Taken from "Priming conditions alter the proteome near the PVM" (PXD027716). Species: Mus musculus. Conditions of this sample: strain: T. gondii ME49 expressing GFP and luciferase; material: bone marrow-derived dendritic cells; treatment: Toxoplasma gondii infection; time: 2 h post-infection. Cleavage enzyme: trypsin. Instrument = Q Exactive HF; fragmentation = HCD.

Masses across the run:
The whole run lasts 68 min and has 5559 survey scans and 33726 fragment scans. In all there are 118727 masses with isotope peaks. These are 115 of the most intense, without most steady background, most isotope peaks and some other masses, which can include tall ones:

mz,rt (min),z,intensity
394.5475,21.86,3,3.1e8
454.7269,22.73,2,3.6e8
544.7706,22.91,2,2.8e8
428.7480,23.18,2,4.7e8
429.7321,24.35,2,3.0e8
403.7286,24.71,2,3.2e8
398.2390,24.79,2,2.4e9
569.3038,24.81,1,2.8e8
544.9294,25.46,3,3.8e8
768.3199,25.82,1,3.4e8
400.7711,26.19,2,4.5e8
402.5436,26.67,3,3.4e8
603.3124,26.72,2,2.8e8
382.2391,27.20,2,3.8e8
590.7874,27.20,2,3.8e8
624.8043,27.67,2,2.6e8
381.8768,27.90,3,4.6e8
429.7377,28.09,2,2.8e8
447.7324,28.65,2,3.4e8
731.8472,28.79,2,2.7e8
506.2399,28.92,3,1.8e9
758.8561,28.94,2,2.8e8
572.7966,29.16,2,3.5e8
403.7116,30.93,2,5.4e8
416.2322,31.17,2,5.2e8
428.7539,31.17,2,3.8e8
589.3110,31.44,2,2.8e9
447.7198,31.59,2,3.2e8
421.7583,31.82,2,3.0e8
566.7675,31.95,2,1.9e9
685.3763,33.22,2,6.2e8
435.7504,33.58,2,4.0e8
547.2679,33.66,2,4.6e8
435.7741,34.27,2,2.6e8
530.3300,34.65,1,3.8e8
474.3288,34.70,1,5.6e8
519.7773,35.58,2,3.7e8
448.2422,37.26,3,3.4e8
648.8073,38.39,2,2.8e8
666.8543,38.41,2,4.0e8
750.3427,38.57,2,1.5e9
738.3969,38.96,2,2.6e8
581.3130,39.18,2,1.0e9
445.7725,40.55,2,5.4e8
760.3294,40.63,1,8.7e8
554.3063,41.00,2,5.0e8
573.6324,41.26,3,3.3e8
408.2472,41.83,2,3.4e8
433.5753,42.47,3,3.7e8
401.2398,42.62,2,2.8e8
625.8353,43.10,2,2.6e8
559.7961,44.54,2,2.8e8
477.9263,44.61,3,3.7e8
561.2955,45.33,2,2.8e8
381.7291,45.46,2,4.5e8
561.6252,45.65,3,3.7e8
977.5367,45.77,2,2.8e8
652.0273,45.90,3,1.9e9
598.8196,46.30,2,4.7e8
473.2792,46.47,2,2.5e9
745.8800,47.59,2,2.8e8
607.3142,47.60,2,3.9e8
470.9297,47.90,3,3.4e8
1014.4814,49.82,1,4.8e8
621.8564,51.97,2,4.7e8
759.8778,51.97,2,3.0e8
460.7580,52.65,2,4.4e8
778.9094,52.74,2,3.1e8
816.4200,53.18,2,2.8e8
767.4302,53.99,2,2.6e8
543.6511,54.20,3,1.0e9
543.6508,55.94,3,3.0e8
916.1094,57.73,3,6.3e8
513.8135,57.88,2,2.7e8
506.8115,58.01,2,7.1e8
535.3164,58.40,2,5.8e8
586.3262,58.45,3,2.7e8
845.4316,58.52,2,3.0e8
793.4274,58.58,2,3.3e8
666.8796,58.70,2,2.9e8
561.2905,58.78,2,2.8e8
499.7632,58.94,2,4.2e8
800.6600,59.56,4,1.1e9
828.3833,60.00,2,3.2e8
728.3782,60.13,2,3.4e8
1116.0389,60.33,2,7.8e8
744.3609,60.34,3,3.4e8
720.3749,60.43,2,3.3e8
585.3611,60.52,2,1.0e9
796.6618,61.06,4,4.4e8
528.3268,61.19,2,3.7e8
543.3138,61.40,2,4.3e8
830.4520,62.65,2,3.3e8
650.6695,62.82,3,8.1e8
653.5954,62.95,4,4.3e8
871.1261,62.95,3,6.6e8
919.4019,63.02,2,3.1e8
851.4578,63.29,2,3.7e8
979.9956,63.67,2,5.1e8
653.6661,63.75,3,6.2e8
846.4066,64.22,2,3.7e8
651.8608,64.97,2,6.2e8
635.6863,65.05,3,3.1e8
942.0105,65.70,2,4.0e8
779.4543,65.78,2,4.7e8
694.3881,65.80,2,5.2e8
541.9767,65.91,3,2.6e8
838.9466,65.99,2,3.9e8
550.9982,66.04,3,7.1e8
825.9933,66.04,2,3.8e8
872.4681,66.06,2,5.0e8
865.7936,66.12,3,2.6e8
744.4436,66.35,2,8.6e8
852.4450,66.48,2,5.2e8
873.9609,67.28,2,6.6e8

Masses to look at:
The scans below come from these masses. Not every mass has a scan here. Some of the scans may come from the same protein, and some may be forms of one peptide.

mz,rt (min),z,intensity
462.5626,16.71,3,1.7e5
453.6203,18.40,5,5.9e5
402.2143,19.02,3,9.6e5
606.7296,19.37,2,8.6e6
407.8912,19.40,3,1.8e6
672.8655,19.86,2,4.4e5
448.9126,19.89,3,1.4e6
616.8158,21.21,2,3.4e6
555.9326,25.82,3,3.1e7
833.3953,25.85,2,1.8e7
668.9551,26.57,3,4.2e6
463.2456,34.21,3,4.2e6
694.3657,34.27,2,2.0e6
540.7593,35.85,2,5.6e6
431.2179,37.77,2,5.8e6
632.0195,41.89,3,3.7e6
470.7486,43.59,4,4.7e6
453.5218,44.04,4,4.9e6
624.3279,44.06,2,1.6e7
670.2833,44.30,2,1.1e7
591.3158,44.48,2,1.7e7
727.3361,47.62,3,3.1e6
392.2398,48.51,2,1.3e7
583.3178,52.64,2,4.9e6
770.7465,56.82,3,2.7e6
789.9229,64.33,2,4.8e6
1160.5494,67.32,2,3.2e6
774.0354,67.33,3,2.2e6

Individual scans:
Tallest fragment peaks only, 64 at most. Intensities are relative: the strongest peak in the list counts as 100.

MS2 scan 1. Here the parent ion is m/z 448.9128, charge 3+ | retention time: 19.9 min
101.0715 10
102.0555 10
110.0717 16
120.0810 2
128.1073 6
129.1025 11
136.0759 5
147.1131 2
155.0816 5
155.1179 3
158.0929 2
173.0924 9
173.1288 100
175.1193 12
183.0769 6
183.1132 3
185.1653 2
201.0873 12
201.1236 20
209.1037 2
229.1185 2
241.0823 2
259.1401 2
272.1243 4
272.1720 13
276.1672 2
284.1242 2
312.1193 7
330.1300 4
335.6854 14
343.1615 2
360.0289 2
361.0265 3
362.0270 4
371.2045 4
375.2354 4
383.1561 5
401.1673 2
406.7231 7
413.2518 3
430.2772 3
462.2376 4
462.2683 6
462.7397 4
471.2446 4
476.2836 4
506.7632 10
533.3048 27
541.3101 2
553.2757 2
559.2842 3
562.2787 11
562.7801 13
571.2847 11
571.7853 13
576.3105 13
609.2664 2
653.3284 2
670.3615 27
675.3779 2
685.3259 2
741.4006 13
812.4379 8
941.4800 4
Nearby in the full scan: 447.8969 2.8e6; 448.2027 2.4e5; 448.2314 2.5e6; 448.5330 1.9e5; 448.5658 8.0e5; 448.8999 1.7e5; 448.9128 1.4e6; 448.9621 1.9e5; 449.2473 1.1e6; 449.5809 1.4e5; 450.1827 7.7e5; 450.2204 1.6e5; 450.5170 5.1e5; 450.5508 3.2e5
Candidate peptides:
1. KGNIQEVNSTVR | 0.98
Source protein: Interferon inducible GTPase 1C (Iigp1c, Q3UED7)
Interpreted peaks:
101.0715 imm(Q)
102.0555 imm(E)
158.0929 y1-NH3
175.1193 y1
272.1720 a3
343.1615 EVN internal
375.2354 y3
413.2518 b4
462.2683 y4
541.3101 b5
559.2842 y5-NH3
576.3105 y5
653.3284 b6-NH3
675.3779 y6

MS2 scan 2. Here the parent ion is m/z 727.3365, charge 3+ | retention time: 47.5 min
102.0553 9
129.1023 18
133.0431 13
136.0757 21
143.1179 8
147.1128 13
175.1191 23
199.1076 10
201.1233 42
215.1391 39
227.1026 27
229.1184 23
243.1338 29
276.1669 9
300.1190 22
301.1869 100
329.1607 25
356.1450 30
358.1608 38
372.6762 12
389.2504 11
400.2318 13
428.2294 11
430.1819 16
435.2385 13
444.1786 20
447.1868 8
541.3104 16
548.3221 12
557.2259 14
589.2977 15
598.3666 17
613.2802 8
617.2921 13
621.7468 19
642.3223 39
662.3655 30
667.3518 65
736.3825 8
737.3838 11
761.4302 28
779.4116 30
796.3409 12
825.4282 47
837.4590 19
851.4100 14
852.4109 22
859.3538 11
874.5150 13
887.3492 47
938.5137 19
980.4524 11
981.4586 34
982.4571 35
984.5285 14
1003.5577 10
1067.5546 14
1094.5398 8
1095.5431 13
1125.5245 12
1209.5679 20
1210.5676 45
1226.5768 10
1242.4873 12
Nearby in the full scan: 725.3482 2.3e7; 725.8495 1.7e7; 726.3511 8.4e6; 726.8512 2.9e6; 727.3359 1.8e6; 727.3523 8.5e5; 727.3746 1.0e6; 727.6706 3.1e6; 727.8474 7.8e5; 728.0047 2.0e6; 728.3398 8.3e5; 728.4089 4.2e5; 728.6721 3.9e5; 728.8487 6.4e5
Candidate peptides:
1. M(ox)PRPDNC(cam)PEELYNIM(ox)IR | 0.99
Source protein: Tyrosine-protein kinase HCK (Hck, P08103)
Interpreted peaks:
102.0553 imm(E)
133.0431 imm(C(cam))
136.0757 imm(Y)
175.1191 y1
356.1450 PEE internal
435.2385 y3
444.1786 b7++
548.3221 y4
557.2259 b9++
598.3666 y5-CH4SO
613.2802 b5
621.7468 b10++
662.3655 y5
761.4302 y6-CH4SO
825.4282 y6
859.3538 a7
874.5150 y7-CH4SO
887.3492 b7
938.5137 y7
1003.5577 y8-CH4SO
1067.5546 y8
1242.4873 b10

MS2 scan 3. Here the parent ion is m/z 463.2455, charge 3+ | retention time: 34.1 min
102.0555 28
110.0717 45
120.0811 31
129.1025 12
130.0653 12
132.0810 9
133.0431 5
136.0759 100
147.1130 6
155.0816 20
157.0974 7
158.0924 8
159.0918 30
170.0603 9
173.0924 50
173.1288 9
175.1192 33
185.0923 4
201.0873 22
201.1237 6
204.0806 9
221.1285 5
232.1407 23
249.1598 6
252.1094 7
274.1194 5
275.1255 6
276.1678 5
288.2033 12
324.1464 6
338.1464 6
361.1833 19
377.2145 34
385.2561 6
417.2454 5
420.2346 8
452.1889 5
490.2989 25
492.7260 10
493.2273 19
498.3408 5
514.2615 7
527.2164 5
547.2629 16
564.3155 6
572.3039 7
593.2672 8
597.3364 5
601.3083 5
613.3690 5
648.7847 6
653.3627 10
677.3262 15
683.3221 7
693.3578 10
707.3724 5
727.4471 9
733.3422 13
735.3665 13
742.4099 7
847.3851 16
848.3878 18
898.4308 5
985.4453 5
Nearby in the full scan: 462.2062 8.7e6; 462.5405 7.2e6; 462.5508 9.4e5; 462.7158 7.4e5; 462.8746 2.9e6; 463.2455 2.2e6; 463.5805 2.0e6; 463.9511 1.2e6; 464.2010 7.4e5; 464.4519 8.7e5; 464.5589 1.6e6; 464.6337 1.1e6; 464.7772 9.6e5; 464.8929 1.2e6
Candidate peptides:
1. KLDTGGYYITTR | 0.99
Source protein: Tyrosine-protein kinase Fgr (Fgr, P14234)
Interpreted peaks:
136.0759 imm(Y)
158.0924 y1-NH3
175.1192 y1
276.1678 y2
377.2145 y3
490.2989 y4
572.3039 b6
653.3627 y5
707.3724 a7
735.3665 b7
898.4308 b8
Further peaks fit a co-eluting peptide: AEAEHNWWEGR, charge 3, m/z 462.21; its peaks: b2 201.0873, y2 232.1407, y3 361.1833, y4 547.2629, y5 733.3422, y6 847.3851

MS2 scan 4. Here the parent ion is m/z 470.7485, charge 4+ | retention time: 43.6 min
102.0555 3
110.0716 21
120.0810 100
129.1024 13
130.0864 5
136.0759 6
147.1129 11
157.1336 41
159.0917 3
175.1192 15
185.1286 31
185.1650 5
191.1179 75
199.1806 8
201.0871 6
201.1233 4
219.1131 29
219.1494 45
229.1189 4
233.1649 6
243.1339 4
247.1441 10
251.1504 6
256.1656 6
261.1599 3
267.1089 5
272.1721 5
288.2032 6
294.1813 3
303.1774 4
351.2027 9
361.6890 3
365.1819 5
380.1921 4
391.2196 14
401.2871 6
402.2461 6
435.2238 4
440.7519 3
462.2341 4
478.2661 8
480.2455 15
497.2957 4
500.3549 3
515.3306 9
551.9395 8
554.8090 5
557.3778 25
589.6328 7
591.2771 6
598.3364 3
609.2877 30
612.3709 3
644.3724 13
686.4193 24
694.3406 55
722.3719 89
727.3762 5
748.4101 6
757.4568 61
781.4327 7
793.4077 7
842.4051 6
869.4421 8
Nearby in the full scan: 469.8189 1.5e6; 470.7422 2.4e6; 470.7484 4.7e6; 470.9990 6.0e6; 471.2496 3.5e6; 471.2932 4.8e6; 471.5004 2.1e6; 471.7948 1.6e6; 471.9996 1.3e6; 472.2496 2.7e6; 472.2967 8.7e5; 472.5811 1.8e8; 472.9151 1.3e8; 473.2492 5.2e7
Candidate peptides:
1. LLHEC(triox)KDLVHELVQR | 0.70
Source protein: Tumor necrosis factor alpha-induced protein 8-like protein 3 (Tnfaip8l3, Q3TBL6), if the peptide is right
Interpreted peaks:
102.0555 imm(E)
110.0716 imm(H)
175.1192 y1
199.1806 a2
247.1441 b4++
303.1774 y2
391.2196 y6++
402.2461 y3
440.7519 y7++
497.2957 y8++
515.3306 y4
551.9395 y13+++
554.8090 y9++
589.6328 y14+++
644.3724 y5
781.4327 y6

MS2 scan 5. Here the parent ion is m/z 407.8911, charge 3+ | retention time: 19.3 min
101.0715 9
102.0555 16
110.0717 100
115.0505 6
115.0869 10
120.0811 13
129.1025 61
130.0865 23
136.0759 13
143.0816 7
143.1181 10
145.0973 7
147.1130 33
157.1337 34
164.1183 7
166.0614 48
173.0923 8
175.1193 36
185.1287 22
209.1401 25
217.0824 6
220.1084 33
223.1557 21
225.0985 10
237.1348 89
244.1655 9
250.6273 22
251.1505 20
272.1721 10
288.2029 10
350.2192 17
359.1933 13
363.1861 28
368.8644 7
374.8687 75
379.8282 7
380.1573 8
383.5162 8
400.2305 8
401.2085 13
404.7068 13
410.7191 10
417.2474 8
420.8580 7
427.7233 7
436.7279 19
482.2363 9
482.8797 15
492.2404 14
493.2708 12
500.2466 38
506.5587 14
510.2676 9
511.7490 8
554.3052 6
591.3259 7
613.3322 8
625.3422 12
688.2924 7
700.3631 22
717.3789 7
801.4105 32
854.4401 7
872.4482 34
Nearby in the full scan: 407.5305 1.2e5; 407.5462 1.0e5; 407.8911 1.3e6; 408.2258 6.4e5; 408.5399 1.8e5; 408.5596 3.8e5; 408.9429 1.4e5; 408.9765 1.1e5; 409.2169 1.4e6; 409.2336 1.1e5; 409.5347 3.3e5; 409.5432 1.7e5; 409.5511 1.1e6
Candidate peptides:
1. VHIATSLHSEK | 0.99
Source protein: L-amino-acid oxidase (Il4i1, O09046)
Interpreted peaks:
102.0555 imm(E)
110.0717 imm(H)
129.1025 y1-H2O
130.0865 y1-NH3
147.1130 y1
157.1337 IA-CO internal
173.0923 y3-H2O++
185.1287 IA internal
209.1401 a2
217.0824 SE internal
223.1557 HI-CO internal
225.0985 HS internal
237.1348 b2
250.6273 y4++
251.1505 HI internal
350.2192 b3
363.1861 y3
374.8687 y10+++
401.2085 y7++
427.7233 y8-H2O++
436.7279 y8++
482.2363 y4-H2O
493.2708 y9++
500.2466 y4
591.3259 b6-H2O
613.3322 y5
700.3631 y6
801.4105 y7
854.4401 y8-H2O
872.4482 y8

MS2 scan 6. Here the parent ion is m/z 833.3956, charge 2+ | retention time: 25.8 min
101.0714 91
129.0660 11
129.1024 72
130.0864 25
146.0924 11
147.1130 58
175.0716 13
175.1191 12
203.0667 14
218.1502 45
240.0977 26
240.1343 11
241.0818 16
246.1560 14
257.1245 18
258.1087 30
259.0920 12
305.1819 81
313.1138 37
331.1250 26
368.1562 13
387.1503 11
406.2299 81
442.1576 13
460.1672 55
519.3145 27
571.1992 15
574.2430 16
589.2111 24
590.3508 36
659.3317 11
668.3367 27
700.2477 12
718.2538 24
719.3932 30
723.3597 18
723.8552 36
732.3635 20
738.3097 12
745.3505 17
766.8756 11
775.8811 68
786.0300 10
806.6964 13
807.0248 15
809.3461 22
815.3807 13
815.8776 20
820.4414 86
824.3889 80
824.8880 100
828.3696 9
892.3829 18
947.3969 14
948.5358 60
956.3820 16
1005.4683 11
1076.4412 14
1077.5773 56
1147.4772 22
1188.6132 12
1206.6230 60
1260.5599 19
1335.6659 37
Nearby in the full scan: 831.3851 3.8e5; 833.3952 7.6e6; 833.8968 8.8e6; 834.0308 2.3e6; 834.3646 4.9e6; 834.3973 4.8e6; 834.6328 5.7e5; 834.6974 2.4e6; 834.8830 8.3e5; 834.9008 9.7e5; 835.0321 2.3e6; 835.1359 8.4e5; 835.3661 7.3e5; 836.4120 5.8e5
Candidate peptides:
1. DSQEEEKTEALTSAK | 0.99
Source protein: Gelsolin (Gsn, P13020)
Interpreted peaks:
101.0714 imm(Q)
129.1024 y1-H2O
130.0864 y1-NH3
147.1130 y1
175.0716 a2
203.0667 b2
218.1502 y2
240.0977 QE-H2O internal
241.0818 EE-H2O internal
258.1087 QE internal
259.0920 EE internal
305.1819 y3
313.1138 b3-H2O
331.1250 b3
387.1503 QEE internal
406.2299 y4
442.1576 b4-H2O
460.1672 b4
519.3145 y5
571.1992 b5-H2O
574.2430 b10++
589.2111 b5
590.3508 y6
659.3317 y12-H2O++
668.3367 y12++
700.2477 b6-H2O
718.2538 b6
719.3932 y7
723.3597 y13-H2O++
723.8552 y13-NH3++
732.3635 y13++
766.8756 y14-H2O++
775.8811 y14++
820.4414 y8
824.3889 parent-H2O++
824.8880 parent-NH3++
947.3969 b8
948.5358 y9
1076.4412 b9
1077.5773 y10
1147.4772 b10
1188.6132 y11-H2O
1206.6230 y11
1260.5599 b11
1335.6659 y12

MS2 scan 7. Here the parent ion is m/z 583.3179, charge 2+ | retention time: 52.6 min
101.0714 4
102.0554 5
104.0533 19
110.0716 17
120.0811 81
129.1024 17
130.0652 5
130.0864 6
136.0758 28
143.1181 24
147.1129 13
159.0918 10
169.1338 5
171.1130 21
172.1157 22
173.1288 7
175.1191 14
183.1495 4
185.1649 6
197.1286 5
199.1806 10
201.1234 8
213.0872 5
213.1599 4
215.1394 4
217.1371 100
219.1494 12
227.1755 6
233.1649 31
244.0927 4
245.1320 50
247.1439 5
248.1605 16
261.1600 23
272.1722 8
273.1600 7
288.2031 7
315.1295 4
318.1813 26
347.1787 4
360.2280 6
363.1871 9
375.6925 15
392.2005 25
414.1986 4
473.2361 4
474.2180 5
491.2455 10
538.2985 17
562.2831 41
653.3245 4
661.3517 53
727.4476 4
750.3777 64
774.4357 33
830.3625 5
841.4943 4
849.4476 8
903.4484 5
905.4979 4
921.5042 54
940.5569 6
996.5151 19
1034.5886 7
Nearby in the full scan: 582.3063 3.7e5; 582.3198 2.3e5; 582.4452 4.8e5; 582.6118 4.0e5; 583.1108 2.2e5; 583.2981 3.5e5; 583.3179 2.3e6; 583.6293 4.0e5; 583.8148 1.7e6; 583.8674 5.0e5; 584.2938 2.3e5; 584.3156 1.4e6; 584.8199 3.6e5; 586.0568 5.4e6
Candidate peptides:
1. MLFLVAQDTK | 0.99
Source protein: Immunity-related GTPase family M protein 1 (Irgm1, Q60766)
Interpreted peaks:
101.0714 imm(Q)
104.0533 imm(M)
120.0811 imm(F)
129.1024 y1-H2O
130.0864 y1-NH3
143.1181 VA-CO internal
147.1129 y1
171.1130 VA internal
185.1649 LV-CO internal
213.1599 LV internal
217.1371 a2
233.1649 LF-CO internal
244.0927 QD internal
245.1320 b2
248.1605 y2
261.1600 LF internal
315.1295 AQD internal
360.2280 FLV internal
363.1871 y3
392.2005 b3
414.1986 VAQD internal
473.2361 y4-H2O
474.2180 y4-NH3
491.2455 y4
562.2831 y5
661.3517 y6
774.4357 y7
921.5042 y8
1034.5886 y9

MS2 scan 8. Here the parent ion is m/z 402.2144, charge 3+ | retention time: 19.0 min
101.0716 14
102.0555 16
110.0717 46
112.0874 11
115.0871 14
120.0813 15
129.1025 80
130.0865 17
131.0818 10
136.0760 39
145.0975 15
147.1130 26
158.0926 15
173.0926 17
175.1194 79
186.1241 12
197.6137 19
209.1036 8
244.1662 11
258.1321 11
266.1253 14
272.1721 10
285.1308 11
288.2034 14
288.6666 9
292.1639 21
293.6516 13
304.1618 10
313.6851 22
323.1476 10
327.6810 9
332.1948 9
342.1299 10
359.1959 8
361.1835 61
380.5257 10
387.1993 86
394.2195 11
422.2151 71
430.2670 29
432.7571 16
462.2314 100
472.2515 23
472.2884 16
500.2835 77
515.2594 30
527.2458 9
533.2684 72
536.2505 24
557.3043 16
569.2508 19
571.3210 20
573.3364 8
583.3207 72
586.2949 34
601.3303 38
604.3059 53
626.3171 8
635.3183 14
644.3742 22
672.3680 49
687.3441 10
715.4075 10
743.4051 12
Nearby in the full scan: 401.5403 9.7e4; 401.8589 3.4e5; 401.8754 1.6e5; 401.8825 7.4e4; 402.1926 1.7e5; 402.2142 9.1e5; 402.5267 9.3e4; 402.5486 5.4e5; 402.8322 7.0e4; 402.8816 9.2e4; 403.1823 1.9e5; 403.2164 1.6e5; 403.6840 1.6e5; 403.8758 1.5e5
Candidate peptides:
1. RTELTAATGER | 0.99
Source protein: Disco-interacting protein 2 homolog B (Dip2b, Q3UH60)
Interpreted peaks:
102.0555 imm(E)
112.0874 imm(R-NH3)
145.0975 TA-CO internal
158.0926 y1-NH3
173.0926 TA internal
175.1194 y1
258.1321 y5-H2O++
292.1639 b5-H2O++
293.6516 y6-H2O++
304.1618 y2
327.6810 b6-H2O++
361.1835 y3
387.1993 b3
462.2314 y4
472.2884 a4
500.2835 b4
515.2594 y5-H2O
533.2684 y5
573.3364 a5
583.3207 b5-H2O
586.2949 y6-H2O
601.3303 b5
604.3059 y6
644.3742 a6
672.3680 b6
687.3441 y7-H2O
715.4075 a7
743.4051 b7

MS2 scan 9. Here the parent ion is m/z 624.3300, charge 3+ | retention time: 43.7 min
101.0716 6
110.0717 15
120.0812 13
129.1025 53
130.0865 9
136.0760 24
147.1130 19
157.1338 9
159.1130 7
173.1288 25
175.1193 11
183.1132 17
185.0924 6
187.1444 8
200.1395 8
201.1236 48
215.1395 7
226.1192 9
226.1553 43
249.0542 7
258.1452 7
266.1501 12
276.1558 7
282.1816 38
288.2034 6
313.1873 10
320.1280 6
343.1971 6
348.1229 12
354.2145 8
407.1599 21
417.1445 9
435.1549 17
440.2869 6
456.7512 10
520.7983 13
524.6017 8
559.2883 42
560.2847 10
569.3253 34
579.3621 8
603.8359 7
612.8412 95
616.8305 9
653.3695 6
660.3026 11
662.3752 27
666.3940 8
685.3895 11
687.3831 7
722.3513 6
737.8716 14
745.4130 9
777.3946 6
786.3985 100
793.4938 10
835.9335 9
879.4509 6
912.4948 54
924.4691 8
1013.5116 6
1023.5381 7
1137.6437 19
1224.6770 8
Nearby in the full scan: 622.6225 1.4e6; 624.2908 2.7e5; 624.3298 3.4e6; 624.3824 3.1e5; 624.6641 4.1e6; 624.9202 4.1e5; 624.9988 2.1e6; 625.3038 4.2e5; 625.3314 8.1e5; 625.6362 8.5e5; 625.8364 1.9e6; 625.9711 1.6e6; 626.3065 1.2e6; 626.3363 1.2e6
Candidate peptides:
1. LSVPC(triox)VSPKPQKPWEK | 0.90
Source protein: Tyrosine-protein kinase HCK (Hck, P08103)
Interpreted peaks:
101.0716 imm(Q)
129.1025 y1-H2O
130.0865 y1-NH3
147.1130 y1
173.1288 a2
183.1132 b2-H2O
185.0924 SP internal
201.1236 b2
226.1192 PQ internal
226.1553 PK internal
249.0542 PC(triox) internal
258.1452 y2-H2O
276.1558 y2
282.1816 b3-H2O
313.1873 SPK internal
348.1229 VPC(triox) internal
354.2145 KPQ internal
435.1549 SVPC(triox) internal
456.7512 y7++
520.7983 y8++
524.6017 y13+++
559.2883 y4
569.3253 y9++
579.3621 PKPQK internal
603.8359 y10-H2O++
612.8412 y10++
653.3695 y11-H2O++
660.3026 PC(triox)VSPK internal
662.3752 y11++
687.3831 y5
737.8716 y12++
777.3946 y13-H2O++
786.3985 y13++
835.9335 y14++
879.4509 y15++
912.4948 y7
1137.6437 y9
1224.6770 y10

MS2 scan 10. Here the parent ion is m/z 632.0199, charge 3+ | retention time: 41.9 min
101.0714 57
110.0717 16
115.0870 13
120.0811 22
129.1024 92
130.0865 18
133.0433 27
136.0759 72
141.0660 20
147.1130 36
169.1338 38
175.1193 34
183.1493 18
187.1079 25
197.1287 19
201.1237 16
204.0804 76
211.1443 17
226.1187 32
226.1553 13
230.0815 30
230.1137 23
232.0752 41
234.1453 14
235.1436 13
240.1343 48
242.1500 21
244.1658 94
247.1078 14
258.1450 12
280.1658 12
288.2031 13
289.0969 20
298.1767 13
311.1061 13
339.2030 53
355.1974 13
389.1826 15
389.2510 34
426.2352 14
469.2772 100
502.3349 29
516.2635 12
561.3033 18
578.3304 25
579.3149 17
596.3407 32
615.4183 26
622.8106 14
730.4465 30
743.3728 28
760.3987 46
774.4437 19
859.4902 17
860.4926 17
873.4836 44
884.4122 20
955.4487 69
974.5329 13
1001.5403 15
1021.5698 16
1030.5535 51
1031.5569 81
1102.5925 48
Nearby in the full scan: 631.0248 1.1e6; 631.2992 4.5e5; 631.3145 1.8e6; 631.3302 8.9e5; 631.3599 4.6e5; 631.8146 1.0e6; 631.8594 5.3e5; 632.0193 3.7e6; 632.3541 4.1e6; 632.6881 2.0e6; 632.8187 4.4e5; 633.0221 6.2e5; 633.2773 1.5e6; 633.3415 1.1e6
Candidate peptides:
1. EKPLQPVTQLQYPQPK | 0.99
Source protein: Globoside alpha-1,3-N-acetylgalactosaminyltransferase 1 (Gbgt1, Q8VI38)
Interpreted peaks:
101.0714 imm(Q)
129.1024 y1-H2O
130.0865 y1-NH3
136.0759 imm(Y)
147.1130 y1
226.1553 y2-H2O
235.1436 y4++
240.1343 b2-H2O
244.1658 y2
258.1450 b2
280.1658 PVT-H2O internal
298.1767 PVT internal
339.2030 PLQ internal
355.1974 b3
389.1826 QYP internal
426.2352 QPVT internal
469.2772 y4
578.3304 b5-H2O
579.3149 b5-NH3
596.3407 b5
743.3728 y6-NH3
760.3987 y6
873.4836 y7
1001.5403 y8
1021.5698 b9
1102.5925 y9

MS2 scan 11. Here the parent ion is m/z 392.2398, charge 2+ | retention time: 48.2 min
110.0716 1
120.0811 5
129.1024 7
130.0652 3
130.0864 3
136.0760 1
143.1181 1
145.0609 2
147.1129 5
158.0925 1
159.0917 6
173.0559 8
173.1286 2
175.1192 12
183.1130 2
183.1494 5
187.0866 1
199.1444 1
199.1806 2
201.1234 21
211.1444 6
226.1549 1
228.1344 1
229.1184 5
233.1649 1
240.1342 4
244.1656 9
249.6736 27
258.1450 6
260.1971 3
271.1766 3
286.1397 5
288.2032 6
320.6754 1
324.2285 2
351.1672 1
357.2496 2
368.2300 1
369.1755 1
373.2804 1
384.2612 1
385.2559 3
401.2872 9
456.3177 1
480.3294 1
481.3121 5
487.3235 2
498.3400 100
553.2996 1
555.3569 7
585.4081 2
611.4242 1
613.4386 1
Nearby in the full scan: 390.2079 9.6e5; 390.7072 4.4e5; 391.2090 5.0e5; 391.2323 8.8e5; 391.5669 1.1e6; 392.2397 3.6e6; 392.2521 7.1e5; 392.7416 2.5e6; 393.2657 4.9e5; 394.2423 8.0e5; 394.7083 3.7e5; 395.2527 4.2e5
Candidate peptides:
1. DGLPLLR | 0.80
Source protein: Interferon-induced very large GTPase 1 (Gvin1, Q80SU7), if the peptide is right
Interpreted peaks:
145.0609 a2
158.0925 y1-NH3
173.0559 b2
175.1192 y1
183.1494 LP-CO internal
211.1444 LP internal
249.6736 y4++
258.1450 a3
271.1766 y2-NH3
286.1397 b3
288.2032 y2
324.2285 LPL internal
384.2612 y3-NH3
401.2872 y3
480.3294 y4-H2O
481.3121 y4-NH3
498.3400 y4
611.4242 y5

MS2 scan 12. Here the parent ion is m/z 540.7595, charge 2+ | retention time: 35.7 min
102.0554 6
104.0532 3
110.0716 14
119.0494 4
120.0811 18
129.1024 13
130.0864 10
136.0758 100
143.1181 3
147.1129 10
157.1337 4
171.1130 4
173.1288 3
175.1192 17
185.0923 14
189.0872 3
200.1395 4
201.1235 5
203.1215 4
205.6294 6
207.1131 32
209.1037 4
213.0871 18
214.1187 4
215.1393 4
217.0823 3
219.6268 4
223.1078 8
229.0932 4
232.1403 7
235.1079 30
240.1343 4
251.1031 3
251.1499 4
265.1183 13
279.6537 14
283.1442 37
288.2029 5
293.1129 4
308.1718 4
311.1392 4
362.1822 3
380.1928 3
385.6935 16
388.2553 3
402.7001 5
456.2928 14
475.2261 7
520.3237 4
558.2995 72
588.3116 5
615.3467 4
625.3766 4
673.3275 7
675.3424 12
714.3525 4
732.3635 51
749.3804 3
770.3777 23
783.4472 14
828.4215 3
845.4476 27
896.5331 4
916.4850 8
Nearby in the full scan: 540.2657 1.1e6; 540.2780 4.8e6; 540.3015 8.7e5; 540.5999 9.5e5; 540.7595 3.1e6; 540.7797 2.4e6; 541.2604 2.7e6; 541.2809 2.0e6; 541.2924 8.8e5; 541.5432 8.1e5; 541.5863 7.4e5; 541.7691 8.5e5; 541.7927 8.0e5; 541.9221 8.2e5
Candidate peptides:
1. YFPDPTQGR | 0.99
Source protein: Tyrosine-protein kinase Fgr (Fgr, P14234)
Interpreted peaks:
120.0811 imm(F)
136.0758 imm(Y)
175.1192 y1
185.0923 PD-CO internal
213.0871 PD internal
232.1403 y2
279.6537 y5++
283.1442 a2
311.1392 b2
380.1928 a3
385.6935 y7++
558.2995 y5
673.3275 y6
770.3777 y7
Further peaks fit a co-eluting peptide: YAIGSLNEGR, charge 2, m/z 540.28; its peaks: b2 235.1079, y4 475.2261, y5 588.3116, y6 675.3424, y7 732.3635, y8 845.4476, y9 916.4850

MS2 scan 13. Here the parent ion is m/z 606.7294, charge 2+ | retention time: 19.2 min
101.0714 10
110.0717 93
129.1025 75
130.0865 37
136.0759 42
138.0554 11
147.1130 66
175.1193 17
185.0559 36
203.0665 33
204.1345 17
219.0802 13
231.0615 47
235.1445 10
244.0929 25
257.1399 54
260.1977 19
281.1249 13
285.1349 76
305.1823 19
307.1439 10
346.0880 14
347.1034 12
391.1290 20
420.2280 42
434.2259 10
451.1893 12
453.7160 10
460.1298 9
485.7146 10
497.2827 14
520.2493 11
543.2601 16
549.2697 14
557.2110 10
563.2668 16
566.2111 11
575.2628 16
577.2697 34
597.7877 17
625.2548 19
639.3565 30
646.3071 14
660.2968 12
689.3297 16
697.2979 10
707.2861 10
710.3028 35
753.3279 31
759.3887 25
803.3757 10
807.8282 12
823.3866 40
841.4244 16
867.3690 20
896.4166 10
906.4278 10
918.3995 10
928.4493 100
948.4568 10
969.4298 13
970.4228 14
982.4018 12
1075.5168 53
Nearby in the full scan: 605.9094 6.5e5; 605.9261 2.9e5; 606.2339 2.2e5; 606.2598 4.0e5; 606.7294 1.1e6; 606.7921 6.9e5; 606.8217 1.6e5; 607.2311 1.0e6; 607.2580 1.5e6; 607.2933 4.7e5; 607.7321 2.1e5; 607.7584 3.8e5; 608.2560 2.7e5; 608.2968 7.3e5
Candidate peptides:
1. DDDNM(ox)GEC(cam)LK | 0.99
Source protein: Immunity-related GTPase family M protein 1 (Irgm1, Q60766)
Interpreted peaks:
129.1025 y1-H2O
130.0865 y1-NH3
147.1130 y1
203.0665 a2
231.0615 b2
260.1977 y2
346.0880 b3
347.1034 GEC(cam) internal
420.2280 y3
460.1298 b4
549.2697 y4
689.3297 y6-CH4SO
753.3279 y6
803.3757 y7-CH4SO
867.3690 y7
918.3995 y8-CH4SO
982.4018 y8
Further peaks fit a co-eluting peptide: GDAM(ox)IM(ox)EETGK, charge 2, m/z 607.26; its peaks: y2 204.1345, b3 244.0929, y3 305.1823, b4 391.1290, y4 434.2259, y5 563.2668, y6 710.3028, y7 823.3866, y8 970.4228

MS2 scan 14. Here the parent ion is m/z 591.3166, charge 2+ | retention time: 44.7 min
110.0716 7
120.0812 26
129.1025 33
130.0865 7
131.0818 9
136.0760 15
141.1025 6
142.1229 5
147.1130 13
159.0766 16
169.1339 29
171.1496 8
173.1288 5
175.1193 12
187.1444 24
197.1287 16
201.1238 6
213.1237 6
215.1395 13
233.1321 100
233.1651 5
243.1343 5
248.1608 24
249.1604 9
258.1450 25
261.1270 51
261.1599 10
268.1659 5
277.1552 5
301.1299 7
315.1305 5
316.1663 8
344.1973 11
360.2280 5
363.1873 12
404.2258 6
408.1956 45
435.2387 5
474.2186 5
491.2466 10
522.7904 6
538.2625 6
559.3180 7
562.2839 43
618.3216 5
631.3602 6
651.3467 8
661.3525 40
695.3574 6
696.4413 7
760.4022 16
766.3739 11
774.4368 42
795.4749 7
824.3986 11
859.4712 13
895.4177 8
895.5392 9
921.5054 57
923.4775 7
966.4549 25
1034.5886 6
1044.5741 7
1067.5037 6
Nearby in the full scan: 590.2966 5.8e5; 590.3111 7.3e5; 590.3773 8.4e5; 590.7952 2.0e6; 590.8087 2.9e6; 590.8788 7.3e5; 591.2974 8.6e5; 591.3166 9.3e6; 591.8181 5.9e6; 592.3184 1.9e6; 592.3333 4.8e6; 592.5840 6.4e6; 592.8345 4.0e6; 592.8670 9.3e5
Against scan 7, the neutral mass is about 16.00 Da heavier. Shared peaks include scan 7's y2, y3, y4, y5, y6, y7, y8 and y9. Moved by the same mass: that scan's b2 to 261.1270, b3 to 408.1956.
Candidate peptides:
1. M(ox)LFLVAQDTK | 0.99
Source protein: Immunity-related GTPase family M protein 1 (Irgm1, Q60766)
Interpreted peaks:
120.0812 imm(F)
129.1025 y1-H2O
130.0865 y1-NH3
147.1130 y1
197.1287 b2-CH4SO
233.1321 a2
233.1651 LF-CO internal
248.1608 y2
261.1270 b2
261.1599 LF internal
315.1305 AQD internal
344.1973 b3-CH4SO
360.2280 FLV internal
363.1873 y3
408.1956 b3
474.2186 y4-NH3
491.2466 y4
559.3180 parent-CH4SO++
562.2839 y5
661.3525 y6
774.4368 y7
921.5054 y8
1034.5886 y9

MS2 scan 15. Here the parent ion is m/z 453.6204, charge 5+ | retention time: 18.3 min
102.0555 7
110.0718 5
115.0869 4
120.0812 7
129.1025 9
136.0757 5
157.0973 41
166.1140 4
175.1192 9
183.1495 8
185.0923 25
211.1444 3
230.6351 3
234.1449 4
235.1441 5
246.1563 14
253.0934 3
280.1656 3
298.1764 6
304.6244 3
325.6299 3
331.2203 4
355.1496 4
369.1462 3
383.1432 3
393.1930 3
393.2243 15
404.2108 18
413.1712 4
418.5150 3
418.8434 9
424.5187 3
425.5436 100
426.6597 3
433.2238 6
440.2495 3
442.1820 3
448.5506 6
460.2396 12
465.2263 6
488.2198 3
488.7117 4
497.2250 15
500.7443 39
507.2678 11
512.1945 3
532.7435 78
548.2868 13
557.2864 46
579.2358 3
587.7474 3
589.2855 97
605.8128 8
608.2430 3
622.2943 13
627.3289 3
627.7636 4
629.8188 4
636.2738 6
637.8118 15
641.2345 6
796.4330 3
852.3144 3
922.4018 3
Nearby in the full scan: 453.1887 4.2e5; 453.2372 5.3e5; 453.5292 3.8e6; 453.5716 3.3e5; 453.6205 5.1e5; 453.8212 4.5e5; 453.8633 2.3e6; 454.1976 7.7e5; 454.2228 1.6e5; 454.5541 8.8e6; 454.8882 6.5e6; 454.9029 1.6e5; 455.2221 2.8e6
Candidate peptides: none found

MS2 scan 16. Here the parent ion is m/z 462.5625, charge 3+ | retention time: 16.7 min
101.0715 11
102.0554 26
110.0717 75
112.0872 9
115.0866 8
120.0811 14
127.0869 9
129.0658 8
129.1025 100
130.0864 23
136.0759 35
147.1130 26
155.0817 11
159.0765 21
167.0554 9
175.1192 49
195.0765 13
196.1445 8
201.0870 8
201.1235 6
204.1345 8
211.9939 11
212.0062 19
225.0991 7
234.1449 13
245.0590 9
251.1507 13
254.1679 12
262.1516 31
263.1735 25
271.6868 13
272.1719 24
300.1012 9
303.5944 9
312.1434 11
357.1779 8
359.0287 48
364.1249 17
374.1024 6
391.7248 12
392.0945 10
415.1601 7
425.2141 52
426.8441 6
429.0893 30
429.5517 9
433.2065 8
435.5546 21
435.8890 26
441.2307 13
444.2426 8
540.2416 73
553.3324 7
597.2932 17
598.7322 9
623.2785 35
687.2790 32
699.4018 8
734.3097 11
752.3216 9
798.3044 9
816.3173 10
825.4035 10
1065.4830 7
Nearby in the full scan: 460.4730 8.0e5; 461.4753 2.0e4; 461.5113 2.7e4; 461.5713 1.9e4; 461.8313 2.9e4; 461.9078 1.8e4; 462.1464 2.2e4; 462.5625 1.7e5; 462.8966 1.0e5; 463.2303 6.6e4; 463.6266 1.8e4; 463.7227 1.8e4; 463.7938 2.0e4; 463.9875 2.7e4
Candidate peptides:
1. KKAEIEM(ox)DYSR | 0.99
Source protein: SLIT-ROBO Rho GTPase-activating protein 2 (Srgap2, Q91Z67)
Interpreted peaks:
102.0554 imm(E)
112.0872 imm(R-NH3)
129.1025 b2++
136.0759 imm(Y)
175.1192 y1
262.1516 y2
425.2141 y3
441.2307 parent-CH4SO+++
540.2416 y4
553.3324 b5-NH3
623.2785 y5-CH4SO
687.2790 y5
699.4018 b6
752.3216 y6-CH4SO
798.3044 y6-H2O
816.3173 y6
1065.4830 y9-CH4SO

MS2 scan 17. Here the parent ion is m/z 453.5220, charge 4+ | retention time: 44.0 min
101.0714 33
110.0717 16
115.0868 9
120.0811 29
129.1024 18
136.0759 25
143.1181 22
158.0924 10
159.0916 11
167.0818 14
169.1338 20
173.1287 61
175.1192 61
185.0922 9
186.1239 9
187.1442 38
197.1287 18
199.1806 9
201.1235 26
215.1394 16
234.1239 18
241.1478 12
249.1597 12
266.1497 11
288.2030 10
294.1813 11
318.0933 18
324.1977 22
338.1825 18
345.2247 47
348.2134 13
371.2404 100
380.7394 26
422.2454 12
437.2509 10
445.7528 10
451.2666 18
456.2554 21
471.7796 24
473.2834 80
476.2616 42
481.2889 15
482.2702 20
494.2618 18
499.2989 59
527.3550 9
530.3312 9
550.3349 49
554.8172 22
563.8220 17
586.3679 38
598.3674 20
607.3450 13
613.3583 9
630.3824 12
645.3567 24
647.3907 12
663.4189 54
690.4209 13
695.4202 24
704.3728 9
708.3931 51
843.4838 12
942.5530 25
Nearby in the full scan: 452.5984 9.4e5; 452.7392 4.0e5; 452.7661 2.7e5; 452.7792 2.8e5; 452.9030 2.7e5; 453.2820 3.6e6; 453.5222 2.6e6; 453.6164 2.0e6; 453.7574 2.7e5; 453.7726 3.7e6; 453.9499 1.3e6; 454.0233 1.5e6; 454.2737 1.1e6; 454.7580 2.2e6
Candidate peptides:
1. LKDHHLVVPSVLQGLR | 0.99
Source protein: MMS19 nucleotide excision repair protein homolog (Mms19, Q9D071)
Interpreted peaks:
101.0714 imm(Q)
110.0717 imm(H)
158.0924 y1-NH3
175.1192 y1
288.2030 y2
345.2247 y3
422.2454 b7++
456.2554 y4-NH3
471.7796 b8++
473.2834 y4
476.2616 b4-H2O
554.8172 b10-H2O++
563.8220 b10++
586.3679 y5
613.3583 b11++
843.4838 b7
942.5530 b8
Further peaks fit a co-eluting peptide: ISHLVLPVQPVR, charge 3, m/z 453.28; its peaks: b2 201.1235, b3 338.1825, y3 371.2404, b4 451.2666, y4 499.2989, b5 550.3349, y5 598.3674, b6 663.4189, y6 695.4202

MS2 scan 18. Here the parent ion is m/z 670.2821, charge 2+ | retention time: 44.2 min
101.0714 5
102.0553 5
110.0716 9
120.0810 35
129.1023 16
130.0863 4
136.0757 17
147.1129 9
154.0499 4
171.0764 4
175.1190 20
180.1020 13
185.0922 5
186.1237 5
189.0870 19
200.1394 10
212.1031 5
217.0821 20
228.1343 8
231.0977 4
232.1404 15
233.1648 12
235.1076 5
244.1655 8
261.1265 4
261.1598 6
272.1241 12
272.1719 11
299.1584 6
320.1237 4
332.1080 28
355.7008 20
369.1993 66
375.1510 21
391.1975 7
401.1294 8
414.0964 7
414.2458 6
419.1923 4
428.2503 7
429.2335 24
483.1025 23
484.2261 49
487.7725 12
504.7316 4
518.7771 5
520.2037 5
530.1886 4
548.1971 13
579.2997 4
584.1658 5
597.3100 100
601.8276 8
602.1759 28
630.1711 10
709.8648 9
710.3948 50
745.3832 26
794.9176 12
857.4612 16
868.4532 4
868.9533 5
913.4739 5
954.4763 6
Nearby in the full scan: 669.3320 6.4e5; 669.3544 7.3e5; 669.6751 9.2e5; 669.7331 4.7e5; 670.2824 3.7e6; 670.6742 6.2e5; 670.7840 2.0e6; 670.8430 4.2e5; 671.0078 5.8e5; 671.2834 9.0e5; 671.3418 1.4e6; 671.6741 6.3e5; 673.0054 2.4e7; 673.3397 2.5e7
Candidate peptides:
1. SEDC(triox)FILDHGR | 0.90
Source protein: Gelsolin (Gsn, P13020)
Interpreted peaks:
102.0553 imm(E)
110.0716 imm(H)
120.0810 imm(F)
175.1190 y1
189.0870 a2
217.0821 b2
232.1404 y2
233.1648 FI-CO internal
261.1598 FI internal
299.1584 y5++
332.1080 b3
355.7008 y6++
369.1993 y3
414.0964 DC(triox)F internal
429.2335 y7++
483.1025 b4
484.2261 y4
504.7316 y8++
579.2997 y5-H2O
597.3100 y5
602.1759 a5
630.1711 b5
710.3948 y6
857.4612 y7

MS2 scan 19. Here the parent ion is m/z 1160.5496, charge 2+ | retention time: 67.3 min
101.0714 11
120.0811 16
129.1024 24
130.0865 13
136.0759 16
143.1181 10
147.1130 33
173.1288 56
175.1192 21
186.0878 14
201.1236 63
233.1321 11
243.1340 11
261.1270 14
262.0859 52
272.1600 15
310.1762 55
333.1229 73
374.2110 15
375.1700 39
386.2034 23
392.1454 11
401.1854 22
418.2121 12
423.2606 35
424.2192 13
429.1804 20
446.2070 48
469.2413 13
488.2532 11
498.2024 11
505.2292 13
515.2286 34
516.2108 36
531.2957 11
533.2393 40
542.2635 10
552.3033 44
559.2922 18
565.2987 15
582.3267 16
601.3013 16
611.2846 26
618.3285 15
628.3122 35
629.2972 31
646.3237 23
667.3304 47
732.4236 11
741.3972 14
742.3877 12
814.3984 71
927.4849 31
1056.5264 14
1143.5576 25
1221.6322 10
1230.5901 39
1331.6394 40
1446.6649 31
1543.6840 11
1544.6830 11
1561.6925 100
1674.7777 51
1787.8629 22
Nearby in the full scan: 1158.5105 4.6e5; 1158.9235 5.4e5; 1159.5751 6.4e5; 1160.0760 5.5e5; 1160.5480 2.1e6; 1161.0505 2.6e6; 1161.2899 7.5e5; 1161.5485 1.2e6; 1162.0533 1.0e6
Candidate peptides:
1. TVANM(ox)LIDDTSSEIFDELYK | 0.99
Source protein: Tumor necrosis factor alpha-induced protein 8-like protein 3 (Tnfaip8l3, Q3TBL6)
Interpreted peaks:
120.0811 imm(F)
129.1024 y1-H2O
130.0865 y1-NH3
136.0759 imm(Y)
147.1130 y1
173.1288 a2
186.0878 AN internal
201.1236 b2
233.1321 M(ox)L-CO internal
243.1340 EI internal
261.1270 M(ox)L internal
262.0859 NM(ox) internal
272.1600 b3
310.1762 y2
333.1229 ANM(ox) internal
374.2110 M(ox)LI internal
375.1700 NM(ox)L internal
386.2034 b4
392.1454 FDE internal
423.2606 y3
446.2070 ANM(ox)L internal
469.2413 b5-CH4SO
488.2532 NM(ox)LI internal
505.2292 EIFD internal
515.2286 b5-H2O
516.2108 b5-NH3
533.2393 b5
552.3033 y4
582.3267 b6-CH4SO
618.3285 a6
628.3122 b6-H2O
629.2972 b6-NH3
646.3237 b6
667.3304 y5
741.3972 b7-H2O
742.3877 b7-NH3
814.3984 y6
927.4849 y7
1056.5264 y8
1143.5576 y9
1230.5901 y10
1331.6394 y11
1446.6649 y12
1543.6840 y13-H2O
1544.6830 y13-H2O isotope
1561.6925 y13
1674.7777 y14
1787.8629 y15

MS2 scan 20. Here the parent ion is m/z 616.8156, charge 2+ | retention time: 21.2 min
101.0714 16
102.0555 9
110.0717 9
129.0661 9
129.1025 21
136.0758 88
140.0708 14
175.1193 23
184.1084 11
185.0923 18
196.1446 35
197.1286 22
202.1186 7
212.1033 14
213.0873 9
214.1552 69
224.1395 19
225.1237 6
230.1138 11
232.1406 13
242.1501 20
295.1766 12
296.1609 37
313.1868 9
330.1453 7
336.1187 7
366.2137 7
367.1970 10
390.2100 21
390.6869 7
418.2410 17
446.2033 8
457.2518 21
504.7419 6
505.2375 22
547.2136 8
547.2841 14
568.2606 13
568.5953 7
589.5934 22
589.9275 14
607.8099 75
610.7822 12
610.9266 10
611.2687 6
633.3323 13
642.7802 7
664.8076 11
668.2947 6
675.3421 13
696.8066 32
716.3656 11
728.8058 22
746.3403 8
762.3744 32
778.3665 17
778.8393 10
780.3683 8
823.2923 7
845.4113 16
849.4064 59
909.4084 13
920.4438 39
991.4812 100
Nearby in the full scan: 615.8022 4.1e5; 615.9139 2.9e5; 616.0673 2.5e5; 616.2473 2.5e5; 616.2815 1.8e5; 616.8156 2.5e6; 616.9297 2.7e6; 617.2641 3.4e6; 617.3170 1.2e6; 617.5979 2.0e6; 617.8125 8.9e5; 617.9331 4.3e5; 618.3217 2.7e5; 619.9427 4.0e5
Candidate peptides:
1. QIAASSQESVGR | 0.99
Source protein: Delta-1-pyrroline-5-carboxylate synthase (Aldh18a1, Q9Z110)
Interpreted peaks:
101.0714 a1
102.0555 imm(E)
175.1193 y1
214.1552 a2
224.1395 b2-H2O
225.1237 b2-NH3
232.1406 y2
242.1501 b2
295.1766 b3-H2O
296.1609 b3-NH3
313.1868 b3
366.2137 b4-H2O
367.1970 b4-NH3
418.2410 y4
547.2841 y5
607.8099 parent-H2O++
675.3421 y6
762.3744 y7
849.4064 y8
920.4438 y9
991.4812 y10
Further peaks fit a co-eluting peptide: QTYGDM(ox)EVEM(ox)KDTNR, charge 3, m/z 616.93; its peaks: b2 230.1138, y3 390.2100, y4 505.2375, y5 633.3323, y6 780.3683, y7 909.4084

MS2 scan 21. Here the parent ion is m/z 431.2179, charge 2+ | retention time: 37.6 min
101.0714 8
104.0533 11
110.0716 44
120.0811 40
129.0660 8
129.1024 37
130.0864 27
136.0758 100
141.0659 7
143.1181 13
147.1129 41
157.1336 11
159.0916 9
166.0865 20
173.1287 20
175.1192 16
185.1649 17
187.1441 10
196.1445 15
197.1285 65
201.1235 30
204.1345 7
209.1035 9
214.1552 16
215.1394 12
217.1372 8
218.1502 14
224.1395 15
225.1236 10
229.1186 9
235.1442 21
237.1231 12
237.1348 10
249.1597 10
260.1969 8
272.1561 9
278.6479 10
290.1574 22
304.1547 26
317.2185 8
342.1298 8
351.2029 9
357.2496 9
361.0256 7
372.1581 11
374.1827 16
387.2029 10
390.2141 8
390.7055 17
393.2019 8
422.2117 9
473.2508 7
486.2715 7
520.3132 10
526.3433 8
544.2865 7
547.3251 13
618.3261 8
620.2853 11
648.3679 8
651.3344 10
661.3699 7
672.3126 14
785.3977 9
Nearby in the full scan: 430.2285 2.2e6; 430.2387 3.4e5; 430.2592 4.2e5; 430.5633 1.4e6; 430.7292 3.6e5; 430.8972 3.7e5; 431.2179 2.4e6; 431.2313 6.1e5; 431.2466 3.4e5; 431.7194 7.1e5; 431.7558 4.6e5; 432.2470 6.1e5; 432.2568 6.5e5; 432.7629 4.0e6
Candidate peptides: not identified

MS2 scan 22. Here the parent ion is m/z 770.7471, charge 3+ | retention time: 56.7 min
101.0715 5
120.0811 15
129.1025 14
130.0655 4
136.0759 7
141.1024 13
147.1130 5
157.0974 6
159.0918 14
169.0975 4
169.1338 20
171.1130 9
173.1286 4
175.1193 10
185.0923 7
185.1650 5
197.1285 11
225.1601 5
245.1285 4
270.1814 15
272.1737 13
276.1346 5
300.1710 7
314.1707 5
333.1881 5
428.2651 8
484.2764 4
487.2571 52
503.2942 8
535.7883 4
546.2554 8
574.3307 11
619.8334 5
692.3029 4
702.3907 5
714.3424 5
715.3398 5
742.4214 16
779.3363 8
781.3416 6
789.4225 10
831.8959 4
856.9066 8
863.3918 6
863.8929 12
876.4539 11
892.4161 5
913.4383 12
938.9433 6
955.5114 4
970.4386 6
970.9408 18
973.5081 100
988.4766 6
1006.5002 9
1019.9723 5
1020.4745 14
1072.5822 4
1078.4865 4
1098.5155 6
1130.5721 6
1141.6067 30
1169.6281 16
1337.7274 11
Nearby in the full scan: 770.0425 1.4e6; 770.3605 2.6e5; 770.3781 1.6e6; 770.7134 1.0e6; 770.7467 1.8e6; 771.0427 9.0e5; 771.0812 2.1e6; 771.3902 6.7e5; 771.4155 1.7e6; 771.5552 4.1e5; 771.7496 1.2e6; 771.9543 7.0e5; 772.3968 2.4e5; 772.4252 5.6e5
Candidate peptides:
1. KLWPFVSDPAPVPSSQAAVSAR | 0.99
Source protein: Syntaxin-binding protein 2 (Stxbp2, Q64324)
Interpreted peaks:
101.0715 imm(Q)
120.0811 imm(F)
141.1024 PA-CO internal
157.0974 PS-CO internal
159.0918 imm(W)
169.0975 PA internal
169.1338 PV-CO internal
175.1193 y1
185.0923 PS internal
197.1285 PV internal
225.1601 b2-NH3
245.1285 PF internal
272.1737 LW-CO internal
300.1710 LW internal
333.1881 y3
428.2651 b3
487.2571 b8++
503.2942 y5
535.7883 b9++
546.2554 PFVSD internal
574.3307 y6
619.8334 b11++
702.3907 y7
789.4225 y8
876.4539 y9
955.5114 b8-H2O
973.5081 b8
1072.5822 y11
1141.6067 b10
1169.6281 y12
1337.7274 b12
Further peaks fit a co-eluting peptide: LGVVDVFQEDKADLSGM(ox)SPER, charge 3, m/z 770.04; its peaks: b2 171.1130, b3 270.1814, b5 484.2764, y6 692.3029, y7 779.3363, y8 892.4161, y10 1078.4865

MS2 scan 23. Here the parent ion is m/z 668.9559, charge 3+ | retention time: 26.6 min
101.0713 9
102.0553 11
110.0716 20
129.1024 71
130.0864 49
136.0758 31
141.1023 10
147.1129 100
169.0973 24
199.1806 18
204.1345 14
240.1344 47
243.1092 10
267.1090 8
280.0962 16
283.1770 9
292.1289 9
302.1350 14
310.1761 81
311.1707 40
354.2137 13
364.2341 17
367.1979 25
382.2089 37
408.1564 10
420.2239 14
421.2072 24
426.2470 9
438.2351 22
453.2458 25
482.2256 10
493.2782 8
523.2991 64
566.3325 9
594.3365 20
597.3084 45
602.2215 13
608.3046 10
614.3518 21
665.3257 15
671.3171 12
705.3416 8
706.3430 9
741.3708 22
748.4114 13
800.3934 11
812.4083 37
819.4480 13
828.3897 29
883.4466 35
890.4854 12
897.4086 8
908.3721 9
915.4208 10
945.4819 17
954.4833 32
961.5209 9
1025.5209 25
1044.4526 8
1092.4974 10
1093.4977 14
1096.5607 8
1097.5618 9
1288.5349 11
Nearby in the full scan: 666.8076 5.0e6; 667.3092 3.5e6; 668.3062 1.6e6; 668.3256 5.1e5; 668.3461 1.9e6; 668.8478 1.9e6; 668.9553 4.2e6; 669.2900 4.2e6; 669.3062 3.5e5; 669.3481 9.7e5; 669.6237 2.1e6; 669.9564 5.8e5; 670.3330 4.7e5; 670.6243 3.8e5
Candidate peptides:
1. IIHEDGYSEDEC(triox)KQYK | 0.85
Source protein: Guanine nucleotide-binding protein G(i) subunit alpha-3 (Gnai3, Q9DC51)
Interpreted peaks:
101.0713 imm(Q)
102.0553 imm(E)
110.0716 imm(H)
129.1024 y1-H2O
130.0864 y1-NH3
136.0758 imm(Y)
147.1129 y1
199.1806 a2
310.1761 y2
364.2341 b3
408.1564 C(triox)KQ internal
420.2239 y3-H2O
421.2072 y3-NH3
438.2351 y3
493.2782 b4
566.3325 y4
608.3046 b5
665.3257 b6
800.3934 a7
828.3897 b7
897.4086 b8-H2O
915.4208 b8
1288.5349 b11

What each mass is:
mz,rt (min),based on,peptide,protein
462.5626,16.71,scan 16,KKAEIEM(ox)DYSR,Srgap2
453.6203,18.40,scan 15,no label,-
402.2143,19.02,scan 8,RTELTAATGER,Dip2b
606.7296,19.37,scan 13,DDDNM(ox)GEC(cam)LK,Irgm1
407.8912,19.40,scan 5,VHIATSLHSEK,Il4i1
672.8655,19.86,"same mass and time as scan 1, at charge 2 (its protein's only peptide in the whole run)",KGNIQEVNSTVR,Iigp1c (rests on one peptide)
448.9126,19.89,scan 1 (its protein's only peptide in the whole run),KGNIQEVNSTVR,Iigp1c (rests on one peptide)
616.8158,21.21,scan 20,QIAASSQESVGR,Aldh18a1
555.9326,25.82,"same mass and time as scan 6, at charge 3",DSQEEEKTEALTSAK,Gsn
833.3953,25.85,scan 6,DSQEEEKTEALTSAK,Gsn
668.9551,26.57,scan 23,IIHEDGYSEDEC(triox)KQYK,Gnai3
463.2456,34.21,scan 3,KLDTGGYYITTR,Fgr
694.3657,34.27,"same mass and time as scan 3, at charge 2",KLDTGGYYITTR,Fgr
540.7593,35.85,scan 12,YFPDPTQGR,Fgr
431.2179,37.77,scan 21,no label,-
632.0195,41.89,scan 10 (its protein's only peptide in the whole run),EKPLQPVTQLQYPQPK,Gbgt1 (rests on one peptide)
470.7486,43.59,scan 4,LLHEC(triox)KDLVHELVQR (uncertain),"Tnfaip8l3, if the peptide is right"
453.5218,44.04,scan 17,LKDHHLVVPSVLQGLR,Mms19
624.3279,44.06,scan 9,LSVPC(triox)VSPKPQKPWEK,Hck
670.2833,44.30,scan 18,SEDC(triox)FILDHGR,Gsn
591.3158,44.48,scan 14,M(ox)LFLVAQDTK,Irgm1
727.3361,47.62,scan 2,M(ox)PRPDNC(cam)PEELYNIM(ox)IR,Hck
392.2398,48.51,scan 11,DGLPLLR (uncertain),"Gvin1, if the peptide is right"
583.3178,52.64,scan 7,MLFLVAQDTK,Irgm1
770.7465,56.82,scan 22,KLWPFVSDPAPVPSSQAAVSAR,Stxbp2
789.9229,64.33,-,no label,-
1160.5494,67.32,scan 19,TVANM(ox)LIDDTSSEIFDELYK,Tnfaip8l3
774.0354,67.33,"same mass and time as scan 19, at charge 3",TVANM(ox)LIDDTSSEIFDELYK,Tnfaip8l3

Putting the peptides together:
- Scans 2 and 9: 2 peptides of Tyrosine-protein kinase HCK (Hck, P08103). These scans cover residues 235-250 and 474-490 of its 524 residues.
- Scans 3 and 12: 2 peptides of Tyrosine-protein kinase Fgr (Fgr, P14234). These scans cover residues 32-40 and 190-201 of its 517 residues.
- Scans 6 and 18: 2 peptides of Gelsolin (Gsn, P13020). These scans cover residues 326-336 and 712-726 of its 780 residues.
- Scans 7, 13 and 14: 2 peptides of Immunity-related GTPase family M protein 1 (Irgm1, Q60766). These scans cover residues 296-305 and 384-393 of its 409 residues.